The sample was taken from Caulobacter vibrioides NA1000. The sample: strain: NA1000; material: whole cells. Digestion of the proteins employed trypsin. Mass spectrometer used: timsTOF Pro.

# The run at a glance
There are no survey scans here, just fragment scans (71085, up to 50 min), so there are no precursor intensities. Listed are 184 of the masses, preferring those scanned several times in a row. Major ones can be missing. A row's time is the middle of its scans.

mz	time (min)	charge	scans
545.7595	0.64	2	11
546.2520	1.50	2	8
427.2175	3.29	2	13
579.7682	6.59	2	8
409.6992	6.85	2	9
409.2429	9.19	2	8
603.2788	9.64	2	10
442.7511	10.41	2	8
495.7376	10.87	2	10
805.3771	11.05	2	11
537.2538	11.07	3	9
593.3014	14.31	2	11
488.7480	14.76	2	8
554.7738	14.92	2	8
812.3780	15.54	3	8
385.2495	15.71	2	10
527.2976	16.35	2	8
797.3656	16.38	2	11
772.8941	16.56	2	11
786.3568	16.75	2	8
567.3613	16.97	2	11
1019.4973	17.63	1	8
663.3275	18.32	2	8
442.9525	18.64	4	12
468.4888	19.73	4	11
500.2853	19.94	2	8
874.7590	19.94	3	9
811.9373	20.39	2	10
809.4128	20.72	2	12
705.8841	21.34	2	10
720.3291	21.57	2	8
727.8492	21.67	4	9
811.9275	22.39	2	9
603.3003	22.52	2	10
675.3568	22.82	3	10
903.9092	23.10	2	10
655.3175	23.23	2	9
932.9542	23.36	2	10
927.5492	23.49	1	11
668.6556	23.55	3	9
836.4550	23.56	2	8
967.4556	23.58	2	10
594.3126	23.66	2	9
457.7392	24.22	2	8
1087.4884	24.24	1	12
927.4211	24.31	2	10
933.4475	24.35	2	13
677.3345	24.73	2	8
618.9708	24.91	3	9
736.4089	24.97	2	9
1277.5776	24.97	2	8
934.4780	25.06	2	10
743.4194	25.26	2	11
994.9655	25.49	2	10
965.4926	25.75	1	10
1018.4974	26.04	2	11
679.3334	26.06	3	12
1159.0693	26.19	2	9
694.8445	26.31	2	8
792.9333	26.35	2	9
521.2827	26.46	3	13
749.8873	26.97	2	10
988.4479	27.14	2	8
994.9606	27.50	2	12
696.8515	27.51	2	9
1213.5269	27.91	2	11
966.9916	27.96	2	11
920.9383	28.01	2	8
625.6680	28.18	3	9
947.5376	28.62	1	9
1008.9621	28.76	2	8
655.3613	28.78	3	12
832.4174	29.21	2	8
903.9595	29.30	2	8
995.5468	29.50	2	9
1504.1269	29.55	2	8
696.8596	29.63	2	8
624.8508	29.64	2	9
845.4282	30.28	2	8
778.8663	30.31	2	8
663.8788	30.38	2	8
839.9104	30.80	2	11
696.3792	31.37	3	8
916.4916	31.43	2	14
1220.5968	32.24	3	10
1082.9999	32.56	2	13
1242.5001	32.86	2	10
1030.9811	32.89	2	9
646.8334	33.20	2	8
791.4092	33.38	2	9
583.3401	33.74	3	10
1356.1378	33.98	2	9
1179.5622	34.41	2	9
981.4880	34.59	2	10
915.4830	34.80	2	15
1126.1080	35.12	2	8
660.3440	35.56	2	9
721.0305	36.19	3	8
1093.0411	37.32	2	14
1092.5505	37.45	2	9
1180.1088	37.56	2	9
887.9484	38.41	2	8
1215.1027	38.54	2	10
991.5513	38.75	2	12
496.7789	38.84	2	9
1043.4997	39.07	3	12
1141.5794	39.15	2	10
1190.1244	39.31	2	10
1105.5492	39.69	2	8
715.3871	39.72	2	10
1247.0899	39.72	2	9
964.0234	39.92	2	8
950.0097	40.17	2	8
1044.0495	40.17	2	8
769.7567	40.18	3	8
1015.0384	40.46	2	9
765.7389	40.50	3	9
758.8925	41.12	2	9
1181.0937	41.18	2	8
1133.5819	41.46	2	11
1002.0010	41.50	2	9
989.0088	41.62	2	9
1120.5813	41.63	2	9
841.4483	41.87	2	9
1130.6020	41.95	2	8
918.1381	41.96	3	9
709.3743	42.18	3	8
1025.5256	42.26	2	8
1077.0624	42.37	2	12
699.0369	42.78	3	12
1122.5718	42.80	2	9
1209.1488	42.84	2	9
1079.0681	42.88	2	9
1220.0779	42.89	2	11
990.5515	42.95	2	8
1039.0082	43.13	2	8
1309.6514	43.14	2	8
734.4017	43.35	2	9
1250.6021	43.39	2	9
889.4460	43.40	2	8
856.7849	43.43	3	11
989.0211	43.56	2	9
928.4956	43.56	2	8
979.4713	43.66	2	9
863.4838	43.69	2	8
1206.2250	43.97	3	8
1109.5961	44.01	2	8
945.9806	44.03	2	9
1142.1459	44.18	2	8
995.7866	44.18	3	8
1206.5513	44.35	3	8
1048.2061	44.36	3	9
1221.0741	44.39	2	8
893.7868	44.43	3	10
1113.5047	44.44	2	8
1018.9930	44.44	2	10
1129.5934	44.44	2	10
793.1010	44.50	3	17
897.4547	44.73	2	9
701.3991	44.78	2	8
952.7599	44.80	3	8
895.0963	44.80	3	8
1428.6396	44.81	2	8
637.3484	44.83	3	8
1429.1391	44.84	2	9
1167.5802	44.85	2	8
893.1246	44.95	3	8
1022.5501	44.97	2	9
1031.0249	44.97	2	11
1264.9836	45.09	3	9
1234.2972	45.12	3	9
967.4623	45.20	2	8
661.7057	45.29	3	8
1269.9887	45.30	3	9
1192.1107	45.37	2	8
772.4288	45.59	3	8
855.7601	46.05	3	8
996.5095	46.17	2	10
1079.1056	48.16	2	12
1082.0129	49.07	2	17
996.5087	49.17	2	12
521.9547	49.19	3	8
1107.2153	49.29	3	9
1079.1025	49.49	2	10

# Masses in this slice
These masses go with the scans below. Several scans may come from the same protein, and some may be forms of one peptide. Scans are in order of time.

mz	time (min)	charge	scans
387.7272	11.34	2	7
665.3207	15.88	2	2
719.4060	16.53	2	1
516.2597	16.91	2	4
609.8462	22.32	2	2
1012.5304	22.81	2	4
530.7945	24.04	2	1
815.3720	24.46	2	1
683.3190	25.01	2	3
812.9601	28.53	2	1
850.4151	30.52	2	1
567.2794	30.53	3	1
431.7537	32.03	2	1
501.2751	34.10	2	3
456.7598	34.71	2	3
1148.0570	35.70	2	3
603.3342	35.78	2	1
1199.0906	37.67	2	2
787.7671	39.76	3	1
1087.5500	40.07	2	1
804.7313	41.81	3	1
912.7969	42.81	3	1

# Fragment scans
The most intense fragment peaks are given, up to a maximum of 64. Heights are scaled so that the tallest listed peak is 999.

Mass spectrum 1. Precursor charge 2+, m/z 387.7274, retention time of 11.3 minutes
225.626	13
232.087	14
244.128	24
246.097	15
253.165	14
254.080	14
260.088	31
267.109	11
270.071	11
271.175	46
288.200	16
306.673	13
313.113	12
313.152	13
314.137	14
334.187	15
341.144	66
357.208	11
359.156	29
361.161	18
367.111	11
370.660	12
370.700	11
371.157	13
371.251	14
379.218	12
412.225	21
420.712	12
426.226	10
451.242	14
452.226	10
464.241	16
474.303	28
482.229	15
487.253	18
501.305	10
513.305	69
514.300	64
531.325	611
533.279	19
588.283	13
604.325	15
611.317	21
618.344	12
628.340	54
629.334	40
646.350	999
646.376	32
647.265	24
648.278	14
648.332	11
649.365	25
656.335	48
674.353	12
Likeliest peptide: KDGSVIR
Match confidence: firm
Explained peaks:
244.128,b2
260.088,int. DGS
271.175,y2-17
288.200,y2
359.156,int. DGSV
371.157,b4-17
379.218,precursor-17(2+)
474.303,y4
487.253,b5
514.300,y5-17
531.325,y5
628.340,y6-18
646.350,y6

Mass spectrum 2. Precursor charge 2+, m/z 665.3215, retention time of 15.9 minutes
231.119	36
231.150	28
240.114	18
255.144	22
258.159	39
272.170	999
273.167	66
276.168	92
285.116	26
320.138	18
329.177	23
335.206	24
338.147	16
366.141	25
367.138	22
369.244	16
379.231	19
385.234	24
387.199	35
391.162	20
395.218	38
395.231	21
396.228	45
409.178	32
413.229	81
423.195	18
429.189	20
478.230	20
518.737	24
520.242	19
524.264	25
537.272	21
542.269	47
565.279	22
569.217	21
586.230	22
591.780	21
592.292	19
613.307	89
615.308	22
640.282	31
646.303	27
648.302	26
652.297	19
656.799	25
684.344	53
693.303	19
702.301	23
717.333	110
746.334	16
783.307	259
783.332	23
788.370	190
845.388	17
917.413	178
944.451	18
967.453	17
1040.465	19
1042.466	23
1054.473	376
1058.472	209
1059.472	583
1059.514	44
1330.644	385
Likeliest peptide: FKHEAAC[+57.0215]VDPR
Match confidence: firm
Explained peaks:
255.144,y2-17
258.159,b2-18
272.170,y2
276.168,b2
338.147,int. HEA
385.234,a3
387.199,y3
395.218,b3-18
413.229,b3
518.737,y9-18(2+)
524.264,b4-18
542.269,b4
591.780,y10(2+)
613.307,b5
646.303,y5
656.799,precursor-17(2+)
684.344,b6
717.333,y6
788.370,y7
917.413,y8
1040.465,b9-18
1054.473,y9
1058.472,b9

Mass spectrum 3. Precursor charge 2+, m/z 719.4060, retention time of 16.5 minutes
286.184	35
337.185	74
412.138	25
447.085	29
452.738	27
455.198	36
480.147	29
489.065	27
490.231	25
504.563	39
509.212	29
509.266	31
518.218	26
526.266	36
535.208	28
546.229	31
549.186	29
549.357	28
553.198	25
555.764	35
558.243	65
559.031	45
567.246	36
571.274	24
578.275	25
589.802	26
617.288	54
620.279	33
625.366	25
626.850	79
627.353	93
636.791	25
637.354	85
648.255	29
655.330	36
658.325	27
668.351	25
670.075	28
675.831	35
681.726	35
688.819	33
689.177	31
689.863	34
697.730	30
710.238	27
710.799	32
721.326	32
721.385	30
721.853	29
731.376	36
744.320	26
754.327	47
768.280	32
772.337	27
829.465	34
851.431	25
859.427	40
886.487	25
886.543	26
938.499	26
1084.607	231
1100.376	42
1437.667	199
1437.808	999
Likeliest peptide: GKPAPTGPEGLTGKK
Match confidence: good
Explained peaks:
337.185,b4-17
626.850,y13(2+)
627.353,y13(2+) isotope
637.354,b14-18(2+)
829.465,y8
886.487,y9
1084.607,y11
1437.808,precursor

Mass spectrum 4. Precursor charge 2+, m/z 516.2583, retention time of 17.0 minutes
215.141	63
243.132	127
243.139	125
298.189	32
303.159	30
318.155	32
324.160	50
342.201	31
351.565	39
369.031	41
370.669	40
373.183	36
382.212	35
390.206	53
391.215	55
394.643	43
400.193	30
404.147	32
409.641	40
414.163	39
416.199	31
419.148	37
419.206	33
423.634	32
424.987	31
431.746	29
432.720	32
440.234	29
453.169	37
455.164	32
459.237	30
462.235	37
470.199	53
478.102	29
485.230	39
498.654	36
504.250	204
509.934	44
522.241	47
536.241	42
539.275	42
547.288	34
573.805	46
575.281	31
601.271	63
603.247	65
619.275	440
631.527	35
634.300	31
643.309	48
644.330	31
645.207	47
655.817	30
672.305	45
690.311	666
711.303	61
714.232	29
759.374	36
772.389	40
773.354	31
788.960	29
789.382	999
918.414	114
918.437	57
Likeliest peptide: LEVADNSGAR
Match confidence: firm
Explained peaks:
215.141,a2
243.132,b2
342.201,b3
373.183,y4-17
390.206,y4
504.250,y5
601.271,y6-18
619.275,y6
672.305,y7-18
690.311,y7
789.382,y8
918.414,y9

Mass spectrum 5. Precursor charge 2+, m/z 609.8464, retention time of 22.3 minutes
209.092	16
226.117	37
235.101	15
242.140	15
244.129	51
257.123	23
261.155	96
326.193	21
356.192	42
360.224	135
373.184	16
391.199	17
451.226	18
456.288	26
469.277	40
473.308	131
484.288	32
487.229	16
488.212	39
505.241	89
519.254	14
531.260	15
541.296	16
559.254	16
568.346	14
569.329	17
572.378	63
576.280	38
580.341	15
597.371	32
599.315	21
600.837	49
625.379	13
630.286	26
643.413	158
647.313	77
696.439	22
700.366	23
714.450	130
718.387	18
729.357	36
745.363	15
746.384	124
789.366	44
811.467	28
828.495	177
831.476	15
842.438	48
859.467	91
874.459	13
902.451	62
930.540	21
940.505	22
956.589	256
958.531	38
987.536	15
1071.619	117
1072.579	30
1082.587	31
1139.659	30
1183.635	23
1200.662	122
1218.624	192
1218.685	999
Likeliest peptide: FDKNAAVIVNK
Match confidence: firm
Explained peaks:
244.129,y2-17
257.123,int. NAA
261.155,y2
356.192,int. NAAV
360.224,y3
373.184,b3-18
391.199,b3
473.308,y4
487.229,b4-18
488.212,b4-17
505.241,b4
559.254,b5-17
572.378,y5
576.280,b5
600.837,precursor-18(2+)
630.286,b6-17
643.413,y6
647.313,b6
714.450,y7
718.387,a7
729.357,b7-17
746.384,b7
811.467,y8-17
828.495,y8
831.476,a8
842.438,b8-17
859.467,b8
930.540,a9
956.589,y9
958.531,b9
1071.619,y10
1072.579,b10
1218.685,precursor

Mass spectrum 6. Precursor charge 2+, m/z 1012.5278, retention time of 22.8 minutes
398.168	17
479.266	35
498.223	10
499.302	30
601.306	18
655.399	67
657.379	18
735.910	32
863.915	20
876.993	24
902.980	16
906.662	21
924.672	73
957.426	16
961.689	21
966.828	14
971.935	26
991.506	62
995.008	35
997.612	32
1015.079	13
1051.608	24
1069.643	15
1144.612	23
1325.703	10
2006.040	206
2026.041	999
Likeliest peptide: unidentified

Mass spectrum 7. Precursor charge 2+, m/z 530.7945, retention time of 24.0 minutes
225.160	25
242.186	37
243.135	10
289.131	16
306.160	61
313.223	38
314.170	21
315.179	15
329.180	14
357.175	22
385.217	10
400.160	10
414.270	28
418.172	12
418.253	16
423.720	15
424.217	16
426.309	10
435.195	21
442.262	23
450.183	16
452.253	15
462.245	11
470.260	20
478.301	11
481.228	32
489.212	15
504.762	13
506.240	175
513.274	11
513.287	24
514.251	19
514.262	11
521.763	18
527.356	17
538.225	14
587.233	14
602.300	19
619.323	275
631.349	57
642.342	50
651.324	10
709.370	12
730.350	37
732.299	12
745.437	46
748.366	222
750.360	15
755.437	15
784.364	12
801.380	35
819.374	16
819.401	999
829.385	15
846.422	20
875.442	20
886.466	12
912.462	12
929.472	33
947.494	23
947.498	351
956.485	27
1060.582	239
Likeliest peptide: LKAELAEMR
Match confidence: firm
Explained peaks:
225.160,b2-17
242.186,b2
243.135,int. EL
289.131,y2-17
306.160,y2
313.223,b3
314.170,int. AEL
329.180,int. KAE
414.270,a4
418.172,y3-17
442.262,b4
489.212,y4-17
506.240,y4
602.300,y5-17
619.323,y5
730.350,y6-18
748.366,y6
755.437,b7
819.401,y7
886.466,b8
947.498,y8
1060.582,precursor

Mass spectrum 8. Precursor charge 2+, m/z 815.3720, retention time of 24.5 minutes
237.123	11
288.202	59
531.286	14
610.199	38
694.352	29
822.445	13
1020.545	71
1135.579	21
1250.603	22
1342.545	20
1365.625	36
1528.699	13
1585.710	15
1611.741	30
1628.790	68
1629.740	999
Likeliest peptide: TYDDDPTKYQDLR
Match confidence: firm
Explained peaks:
237.123,a2
288.202,y2
531.286,y4
610.199,b5
694.352,y5
822.445,y6
1020.545,y8
1135.579,y9
1250.603,y10
1342.545,b11
1365.625,y11
1528.699,y12
1629.740,precursor

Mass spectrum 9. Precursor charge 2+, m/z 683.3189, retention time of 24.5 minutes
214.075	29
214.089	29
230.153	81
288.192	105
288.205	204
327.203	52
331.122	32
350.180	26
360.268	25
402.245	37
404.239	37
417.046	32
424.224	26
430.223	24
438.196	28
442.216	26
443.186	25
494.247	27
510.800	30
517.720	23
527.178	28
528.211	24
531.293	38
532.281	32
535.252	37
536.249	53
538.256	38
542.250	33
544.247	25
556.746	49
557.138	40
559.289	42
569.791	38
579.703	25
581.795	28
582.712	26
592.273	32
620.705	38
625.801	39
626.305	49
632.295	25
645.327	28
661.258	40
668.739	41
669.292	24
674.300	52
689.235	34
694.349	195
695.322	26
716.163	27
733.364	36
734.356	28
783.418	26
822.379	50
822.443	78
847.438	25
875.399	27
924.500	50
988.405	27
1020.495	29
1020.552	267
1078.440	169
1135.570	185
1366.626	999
Against scan 8, the neutral mass is about 264.11 Da lighter. Shared peaks include scan 8's y2, y4, y5, y6, y8 and y9. Moved by the same mass: that scan's b11 to 1078.440 (b9 here).
Likeliest peptide: DDDPTKYQDLR
Match confidence: firm
Explained peaks:
288.205,y2
327.203,int. PTK
531.293,y4
535.252,int. KYQD
559.289,y9-18(2+)
625.801,y10(2+)
626.305,y10(2+) isotope
674.300,precursor-18(2+)
694.349,y5
822.443,y6
1020.552,y8
1078.440,b9
1135.570,y9

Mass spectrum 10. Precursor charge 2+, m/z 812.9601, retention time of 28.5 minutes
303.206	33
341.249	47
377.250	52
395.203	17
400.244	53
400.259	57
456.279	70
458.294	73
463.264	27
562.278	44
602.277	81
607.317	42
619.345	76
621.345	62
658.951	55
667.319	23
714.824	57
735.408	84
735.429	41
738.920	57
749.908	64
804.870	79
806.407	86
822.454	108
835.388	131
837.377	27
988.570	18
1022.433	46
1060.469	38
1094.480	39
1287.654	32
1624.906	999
Likeliest peptide: KLVDYALSPTHPVGK
Match confidence: firm
Explained peaks:
303.206,y3
341.249,b3
400.259,y4
456.279,b4
619.345,b5
621.345,y6-17
735.408,y7
822.454,y8
988.570,y10-18
1624.906,precursor

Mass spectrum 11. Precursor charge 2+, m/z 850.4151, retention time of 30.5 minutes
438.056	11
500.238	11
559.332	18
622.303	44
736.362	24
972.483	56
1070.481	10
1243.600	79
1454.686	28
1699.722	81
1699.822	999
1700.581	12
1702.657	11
Likeliest peptide: IDLDGVDSPNDDLRR
Match confidence: good
Explained peaks:
559.332,y4
622.303,y11(2+)
736.362,y13(2+)
972.483,y8
1070.481,y9-17
1243.600,y11
1454.686,y13-17
1699.822,precursor

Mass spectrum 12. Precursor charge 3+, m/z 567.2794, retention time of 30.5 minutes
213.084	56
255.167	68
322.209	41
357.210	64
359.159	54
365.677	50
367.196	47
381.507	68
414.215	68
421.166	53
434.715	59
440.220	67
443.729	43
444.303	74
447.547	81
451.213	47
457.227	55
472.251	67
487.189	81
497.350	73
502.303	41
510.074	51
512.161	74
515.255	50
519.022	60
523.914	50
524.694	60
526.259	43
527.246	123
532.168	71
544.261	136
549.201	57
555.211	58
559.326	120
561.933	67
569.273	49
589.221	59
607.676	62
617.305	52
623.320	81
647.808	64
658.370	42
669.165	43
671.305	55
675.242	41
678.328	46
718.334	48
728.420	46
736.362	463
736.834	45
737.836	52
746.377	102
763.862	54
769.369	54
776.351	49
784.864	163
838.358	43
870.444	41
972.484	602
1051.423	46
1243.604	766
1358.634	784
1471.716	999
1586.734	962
Same neutral mass as scan 11, at another charge and at about the same time. Recurring here: that scan's y4, y8, y11 and y13(2+).
Likeliest peptide: IDLDGVDSPNDDLRR
Match confidence: firm
Explained peaks:
434.715,y7-17(2+)
444.303,y3
457.227,b4
544.261,y9(2+)
559.326,y4
671.305,y12-17(2+)
736.362,y13(2+)
784.864,y14-18(2+)
972.484,y8
1243.604,y11
1358.634,y12
1471.716,y13
1586.734,y14

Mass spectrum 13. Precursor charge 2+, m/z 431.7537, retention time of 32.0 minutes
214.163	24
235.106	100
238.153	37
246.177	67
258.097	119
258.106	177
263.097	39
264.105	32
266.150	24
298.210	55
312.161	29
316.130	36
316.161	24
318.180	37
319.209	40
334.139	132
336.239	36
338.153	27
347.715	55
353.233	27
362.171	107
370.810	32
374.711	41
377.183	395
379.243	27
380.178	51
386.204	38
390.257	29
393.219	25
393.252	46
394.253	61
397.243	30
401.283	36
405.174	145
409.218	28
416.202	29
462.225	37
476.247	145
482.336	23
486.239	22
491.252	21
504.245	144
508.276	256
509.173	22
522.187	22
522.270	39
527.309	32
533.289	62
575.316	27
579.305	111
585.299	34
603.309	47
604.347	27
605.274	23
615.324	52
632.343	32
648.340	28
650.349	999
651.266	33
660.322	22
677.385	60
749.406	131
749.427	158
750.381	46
Likeliest peptide: LVAADFVK
Match confidence: firm
Explained peaks:
246.177,y2
258.106,int. AAD
334.139,int. ADF
362.171,int. DFV
393.252,y3
405.174,int. AADF
491.252,y4-17
508.276,y4
579.305,y5
632.343,y6-18
650.349,y6
749.427,y7

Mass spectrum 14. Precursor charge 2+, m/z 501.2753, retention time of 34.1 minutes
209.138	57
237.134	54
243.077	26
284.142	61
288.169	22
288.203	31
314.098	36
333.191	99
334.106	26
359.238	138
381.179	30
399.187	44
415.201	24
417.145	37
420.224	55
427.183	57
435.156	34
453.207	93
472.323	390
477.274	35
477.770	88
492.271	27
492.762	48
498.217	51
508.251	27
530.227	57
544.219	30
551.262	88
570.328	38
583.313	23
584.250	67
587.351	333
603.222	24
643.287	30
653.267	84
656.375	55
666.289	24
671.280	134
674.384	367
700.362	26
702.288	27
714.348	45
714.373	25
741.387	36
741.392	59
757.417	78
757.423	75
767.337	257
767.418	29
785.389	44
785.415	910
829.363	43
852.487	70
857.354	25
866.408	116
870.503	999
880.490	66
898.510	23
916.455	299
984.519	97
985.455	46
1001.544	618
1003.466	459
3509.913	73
Likeliest peptide: MSDPVLALR
Match confidence: firm
Explained peaks:
288.203,y2
334.106,b3
359.238,y3
399.187,int. SDPV
472.323,y4
492.271,precursor-18(2+)
492.762,precursor-17(2+)
530.227,b5
714.348,b7
852.487,y8-18
870.503,y8
1001.544,precursor

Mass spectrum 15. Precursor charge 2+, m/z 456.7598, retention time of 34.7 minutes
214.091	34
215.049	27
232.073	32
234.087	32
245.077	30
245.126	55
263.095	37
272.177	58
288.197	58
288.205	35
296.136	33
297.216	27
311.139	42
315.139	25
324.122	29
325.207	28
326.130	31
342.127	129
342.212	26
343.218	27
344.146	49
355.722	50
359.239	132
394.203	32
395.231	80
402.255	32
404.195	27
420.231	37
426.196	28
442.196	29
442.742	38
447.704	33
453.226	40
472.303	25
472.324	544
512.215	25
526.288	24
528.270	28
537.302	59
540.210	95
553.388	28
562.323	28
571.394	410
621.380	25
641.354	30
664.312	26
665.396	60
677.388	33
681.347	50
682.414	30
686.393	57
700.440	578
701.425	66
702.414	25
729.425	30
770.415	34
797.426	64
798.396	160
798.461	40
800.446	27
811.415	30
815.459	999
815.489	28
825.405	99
Against scan 14, this peptide measures about 89.03 Da lighter. The peaks in common include scan 14's y2, y3 and y4. Shifted by that mass: scan 14's b3 to 245.077 (b2 here).
Likeliest peptide: [+42.0106]-SDPVLALR
Match confidence: firm
Explained peaks:
245.077,b2
288.205,y2
324.122,b3-18
342.127,b3
342.212,y3-17
359.239,y3
472.324,y4
571.394,y5

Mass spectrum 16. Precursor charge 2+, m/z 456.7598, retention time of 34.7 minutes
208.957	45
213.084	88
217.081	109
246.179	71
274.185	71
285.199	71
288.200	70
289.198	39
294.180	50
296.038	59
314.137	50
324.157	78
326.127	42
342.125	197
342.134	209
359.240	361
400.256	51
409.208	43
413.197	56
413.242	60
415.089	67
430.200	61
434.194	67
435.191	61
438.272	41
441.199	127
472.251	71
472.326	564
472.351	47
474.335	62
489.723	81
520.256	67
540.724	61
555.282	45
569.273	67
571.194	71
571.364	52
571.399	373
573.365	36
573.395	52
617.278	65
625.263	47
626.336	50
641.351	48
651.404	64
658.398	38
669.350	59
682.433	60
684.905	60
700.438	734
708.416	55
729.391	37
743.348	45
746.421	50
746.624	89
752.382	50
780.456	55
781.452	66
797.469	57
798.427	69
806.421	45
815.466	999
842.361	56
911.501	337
Same precursor as scan 15 and at about the same time. Recurring here: that scan's b3, y2, y3, y4 and y5.
Likeliest peptide: [+42.0106]-SDPVLALR
Match confidence: good
Explained peaks:
217.081,a2
288.200,y2
314.137,a3
342.134,b3
359.240,y3
441.199,b4
472.326,y4
571.399,y5

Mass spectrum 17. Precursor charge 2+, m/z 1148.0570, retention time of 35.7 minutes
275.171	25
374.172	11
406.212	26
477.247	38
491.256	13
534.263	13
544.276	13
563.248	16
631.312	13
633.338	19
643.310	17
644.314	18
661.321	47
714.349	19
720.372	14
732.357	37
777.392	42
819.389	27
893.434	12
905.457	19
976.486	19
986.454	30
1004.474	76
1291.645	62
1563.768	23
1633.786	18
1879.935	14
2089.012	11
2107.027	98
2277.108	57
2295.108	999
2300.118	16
Likeliest peptide: TSPEFVASGQPFAAQGSGVAMQK
Match confidence: firm
Explained peaks:
275.171,y2
374.172,int. PEF
406.212,y3
477.247,y4
544.276,int. PEFVA
631.312,int. PEFVAS
633.338,y6
643.310,b6-18
661.321,b6
714.349,b7-18
720.372,y7
732.357,b7
777.392,y8
819.389,b8
905.457,y9
976.486,y10
986.454,b10-18
1004.474,b10
1291.645,y13
1563.768,y16
2089.012,y21-18
2107.027,y21
2295.108,precursor

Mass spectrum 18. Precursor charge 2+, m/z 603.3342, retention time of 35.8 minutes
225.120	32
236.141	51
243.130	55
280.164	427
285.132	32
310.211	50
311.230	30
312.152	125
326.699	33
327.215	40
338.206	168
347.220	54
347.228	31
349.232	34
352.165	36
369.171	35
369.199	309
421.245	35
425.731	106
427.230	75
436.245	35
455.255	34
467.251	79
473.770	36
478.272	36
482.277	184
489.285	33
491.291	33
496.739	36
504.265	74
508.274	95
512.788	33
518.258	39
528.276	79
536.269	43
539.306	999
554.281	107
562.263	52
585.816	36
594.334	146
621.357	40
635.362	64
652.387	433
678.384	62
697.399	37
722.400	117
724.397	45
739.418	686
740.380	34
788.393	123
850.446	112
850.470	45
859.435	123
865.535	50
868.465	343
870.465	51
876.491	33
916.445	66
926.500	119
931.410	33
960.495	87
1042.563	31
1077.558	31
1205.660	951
Likeliest peptide: [-18.0106]-ELLESLGLGHR
Match confidence: fair
Explained peaks:
225.120,b2
310.211,a3
326.699,y6(2+)
338.206,b3
369.199,y3
425.731,y8-18(2+)
467.251,b4
482.277,y4
536.269,b5-18
539.306,y5
554.281,b5
594.334,precursor-18(2+)
635.362,y6-17
652.387,y6
722.400,y7-17
724.397,b7
739.418,y7
850.446,y8-18
868.465,y8
876.491,b9-18
1205.660,precursor

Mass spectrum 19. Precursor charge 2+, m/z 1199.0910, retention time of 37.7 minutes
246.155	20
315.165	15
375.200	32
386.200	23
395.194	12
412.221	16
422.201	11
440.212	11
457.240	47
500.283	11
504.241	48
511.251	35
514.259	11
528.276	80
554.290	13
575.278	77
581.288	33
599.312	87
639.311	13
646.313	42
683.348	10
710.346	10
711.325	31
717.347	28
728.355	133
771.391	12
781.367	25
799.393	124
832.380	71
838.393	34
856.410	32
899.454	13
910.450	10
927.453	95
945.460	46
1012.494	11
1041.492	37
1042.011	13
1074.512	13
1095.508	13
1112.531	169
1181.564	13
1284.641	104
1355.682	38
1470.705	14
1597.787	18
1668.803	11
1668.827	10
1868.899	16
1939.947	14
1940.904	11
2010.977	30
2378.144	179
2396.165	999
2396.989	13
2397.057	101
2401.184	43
Likeliest peptide: unassigned
Part of the spectrum fits: TNVAAAAEAGANAPLEIDAAAEEAR [z=2] - y2 246.155, b3 315.165, y3 375.200, b5 457.240, y4 504.241, b6 528.276, y5 575.278, b7 599.312, y6 646.313, y7 717.347, b8 728.355, b9 799.393, y8 832.380, b10 856.410, b11 927.453, y9 945.460, b12 1041.492, y10 1074.512, b13 1112.531, y12 1284.641, y13 1355.682, y16 1597.787, y17 1668.827, y19 1868.899, y20 1939.947, y21 2010.977

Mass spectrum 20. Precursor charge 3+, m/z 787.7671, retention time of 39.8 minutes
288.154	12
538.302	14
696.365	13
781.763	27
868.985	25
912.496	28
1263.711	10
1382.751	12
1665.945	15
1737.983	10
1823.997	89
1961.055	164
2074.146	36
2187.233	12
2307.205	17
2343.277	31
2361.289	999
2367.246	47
Likeliest peptide: SSLLHSAGLLERPDAGLVALEGR
Match confidence: good
Explained peaks:
288.154,b3
538.302,b5
696.365,b7
781.763,precursor-18(3+)
868.985,y17(2+)
912.496,y18(2+)
1382.751,y13
1665.945,y16
1823.997,y18
1961.055,y19
2074.146,y20
2187.233,y21
2361.289,precursor

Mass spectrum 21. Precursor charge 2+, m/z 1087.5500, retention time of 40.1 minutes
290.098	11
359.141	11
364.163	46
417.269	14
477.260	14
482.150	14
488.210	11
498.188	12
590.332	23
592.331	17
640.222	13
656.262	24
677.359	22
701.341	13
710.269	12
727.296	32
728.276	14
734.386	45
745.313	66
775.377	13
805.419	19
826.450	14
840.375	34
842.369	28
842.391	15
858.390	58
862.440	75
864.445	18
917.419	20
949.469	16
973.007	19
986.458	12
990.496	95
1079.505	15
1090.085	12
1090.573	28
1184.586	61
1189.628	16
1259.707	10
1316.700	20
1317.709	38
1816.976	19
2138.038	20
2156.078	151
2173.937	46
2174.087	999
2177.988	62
Likeliest peptide: NDQGTGTAIGAVVGAGAGSLIGC[+57.0215]K
Match confidence: firm
Explained peaks:
364.163,y3
498.188,b5-18
590.332,y5
656.262,b7-18
677.359,y6
727.296,b8-18
728.276,b8-17
734.386,y7
745.313,b8
805.419,y8
840.375,b9-18
858.390,b9
862.440,y9
973.007,y22(2+)
986.458,b11
990.496,y11
1184.586,b13
1316.700,y15
1816.976,y21
2174.087,precursor

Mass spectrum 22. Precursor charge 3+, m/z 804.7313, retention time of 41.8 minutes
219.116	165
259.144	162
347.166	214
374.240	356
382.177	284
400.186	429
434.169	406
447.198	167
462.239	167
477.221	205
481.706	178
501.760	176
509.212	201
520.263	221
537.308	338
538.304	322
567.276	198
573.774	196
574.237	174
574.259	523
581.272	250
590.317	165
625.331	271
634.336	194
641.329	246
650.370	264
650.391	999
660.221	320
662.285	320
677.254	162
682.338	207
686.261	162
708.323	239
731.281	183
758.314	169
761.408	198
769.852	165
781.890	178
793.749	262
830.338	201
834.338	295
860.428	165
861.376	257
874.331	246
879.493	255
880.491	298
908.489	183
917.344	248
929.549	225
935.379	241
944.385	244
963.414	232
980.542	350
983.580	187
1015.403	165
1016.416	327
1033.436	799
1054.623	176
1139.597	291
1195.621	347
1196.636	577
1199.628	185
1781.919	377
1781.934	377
Likeliest peptide: VWDFNGDGAALAGGTTTQLYNLK
Match confidence: good
Explained peaks:
374.240,y3
434.169,int. DFNG
537.308,y4
625.331,y12-17(2+)
650.391,y5
662.285,b5
761.408,y15(2+)
834.338,b7
874.331,b8-17
879.493,y7
944.385,b9-18
980.542,y8
1016.416,b10-17
1033.436,b10
1195.621,y11

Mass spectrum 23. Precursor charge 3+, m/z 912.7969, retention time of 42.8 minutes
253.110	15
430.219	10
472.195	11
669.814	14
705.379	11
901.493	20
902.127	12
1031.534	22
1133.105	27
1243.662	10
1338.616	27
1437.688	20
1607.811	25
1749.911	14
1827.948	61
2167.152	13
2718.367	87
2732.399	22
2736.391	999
Likeliest peptide: NHGYVFEVPSAHVGLVEPVALTGMGR
Match confidence: tentative
Explained peaks:
472.195,b4
669.814,b12(2+)
705.379,y7
901.493,y9
1133.105,y22(2+)
1338.616,b12
1437.688,b13
1607.811,b15
2736.391,precursor

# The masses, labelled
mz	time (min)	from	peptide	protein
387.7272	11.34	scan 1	KDGSVIR	rplN
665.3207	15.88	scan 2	FKHEAAC[+57.0215]VDPR	dTDP-glucose 4,6-dehydratase (A0A0H3C7C2)
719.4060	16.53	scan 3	GKPAPTGPEGLTGKK	Cystine-binding protein (A0A0H3C890)
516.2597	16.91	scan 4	LEVADNSGAR	rplN
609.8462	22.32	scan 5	FDKNAAVIVNK	rplN
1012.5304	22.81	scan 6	unknown	-
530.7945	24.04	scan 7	LKAELAEMR	mreC
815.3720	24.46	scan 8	TYDDDPTKYQDLR	Cystine-binding protein (A0A0H3C890)
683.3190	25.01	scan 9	DDDPTKYQDLR	Cystine-binding protein (A0A0H3C890)
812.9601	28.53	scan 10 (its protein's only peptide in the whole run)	KLVDYALSPTHPVGK	DUF6883 domain-containing protein (A0A0H3C6J2) (rests on one peptide)
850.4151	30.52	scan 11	IDLDGVDSPNDDLRR	dTDP-glucose 4,6-dehydratase (A0A0H3C7C2)
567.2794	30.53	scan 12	IDLDGVDSPNDDLRR	dTDP-glucose 4,6-dehydratase (A0A0H3C7C2)
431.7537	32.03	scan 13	LVAADFVK	Cystine-binding protein (A0A0H3C890)
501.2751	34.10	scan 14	MSDPVLALR	lolD2
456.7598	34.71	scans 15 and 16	[+42.0106]-SDPVLALR	lolD2
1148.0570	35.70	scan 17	TSPEFVASGQPFAAQGSGVAMQK	Cystine-binding protein (A0A0H3C890)
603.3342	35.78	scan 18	[-18.0106]-ELLESLGLGHR (uncertain)	lolD2, if the peptide is right
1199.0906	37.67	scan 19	unknown	-
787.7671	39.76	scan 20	SSLLHSAGLLERPDAGLVALEGR	lolD2
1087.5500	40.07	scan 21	NDQGTGTAIGAVVGAGAGSLIGC[+57.0215]K	SH3 domain protein (A0A0H3CAX6)
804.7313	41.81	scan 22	VWDFNGDGAALAGGTTTQLYNLK	dTDP-glucose 4,6-dehydratase (A0A0H3C7C2)
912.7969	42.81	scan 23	NHGYVFEVPSAHVGLVEPVALTGMGR (uncertain)	dTDP-glucose 4,6-dehydratase (A0A0H3C7C2), if the peptide is right

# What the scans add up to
- Scans 1, 4 and 5: 3 peptides of Large ribosomal subunit protein uL14 (rplN, B8H4E4). These scans cover residues 8-17 and 72-89 of its 122 residues.
- Scans 2, 11, 12 and 22: 3 peptides of dTDP-glucose 4,6-dehydratase (CCNA_01439, A0A0H3C7C2). These scans cover residues 127-149, 220-230 and 295-309 of its 466 residues. Scan 23 may belong here too.
- Scans 3, 8, 9, 13 and 17: 5 peptides of Cystine-binding protein (CCNA_01508, A0A0H3C890). These scans cover residues 134-148, 172-184 and 196-226 of its 261 residues.
- Scans 14, 15, 16 and 20: 3 peptides of Lipoprotein-releasing system ATP-binding protein LolD 2 (lolD2, Q9A6Z7). These scans cover residues 1-9 and 49-71 of its 228 residues. Scan 18 may belong here too.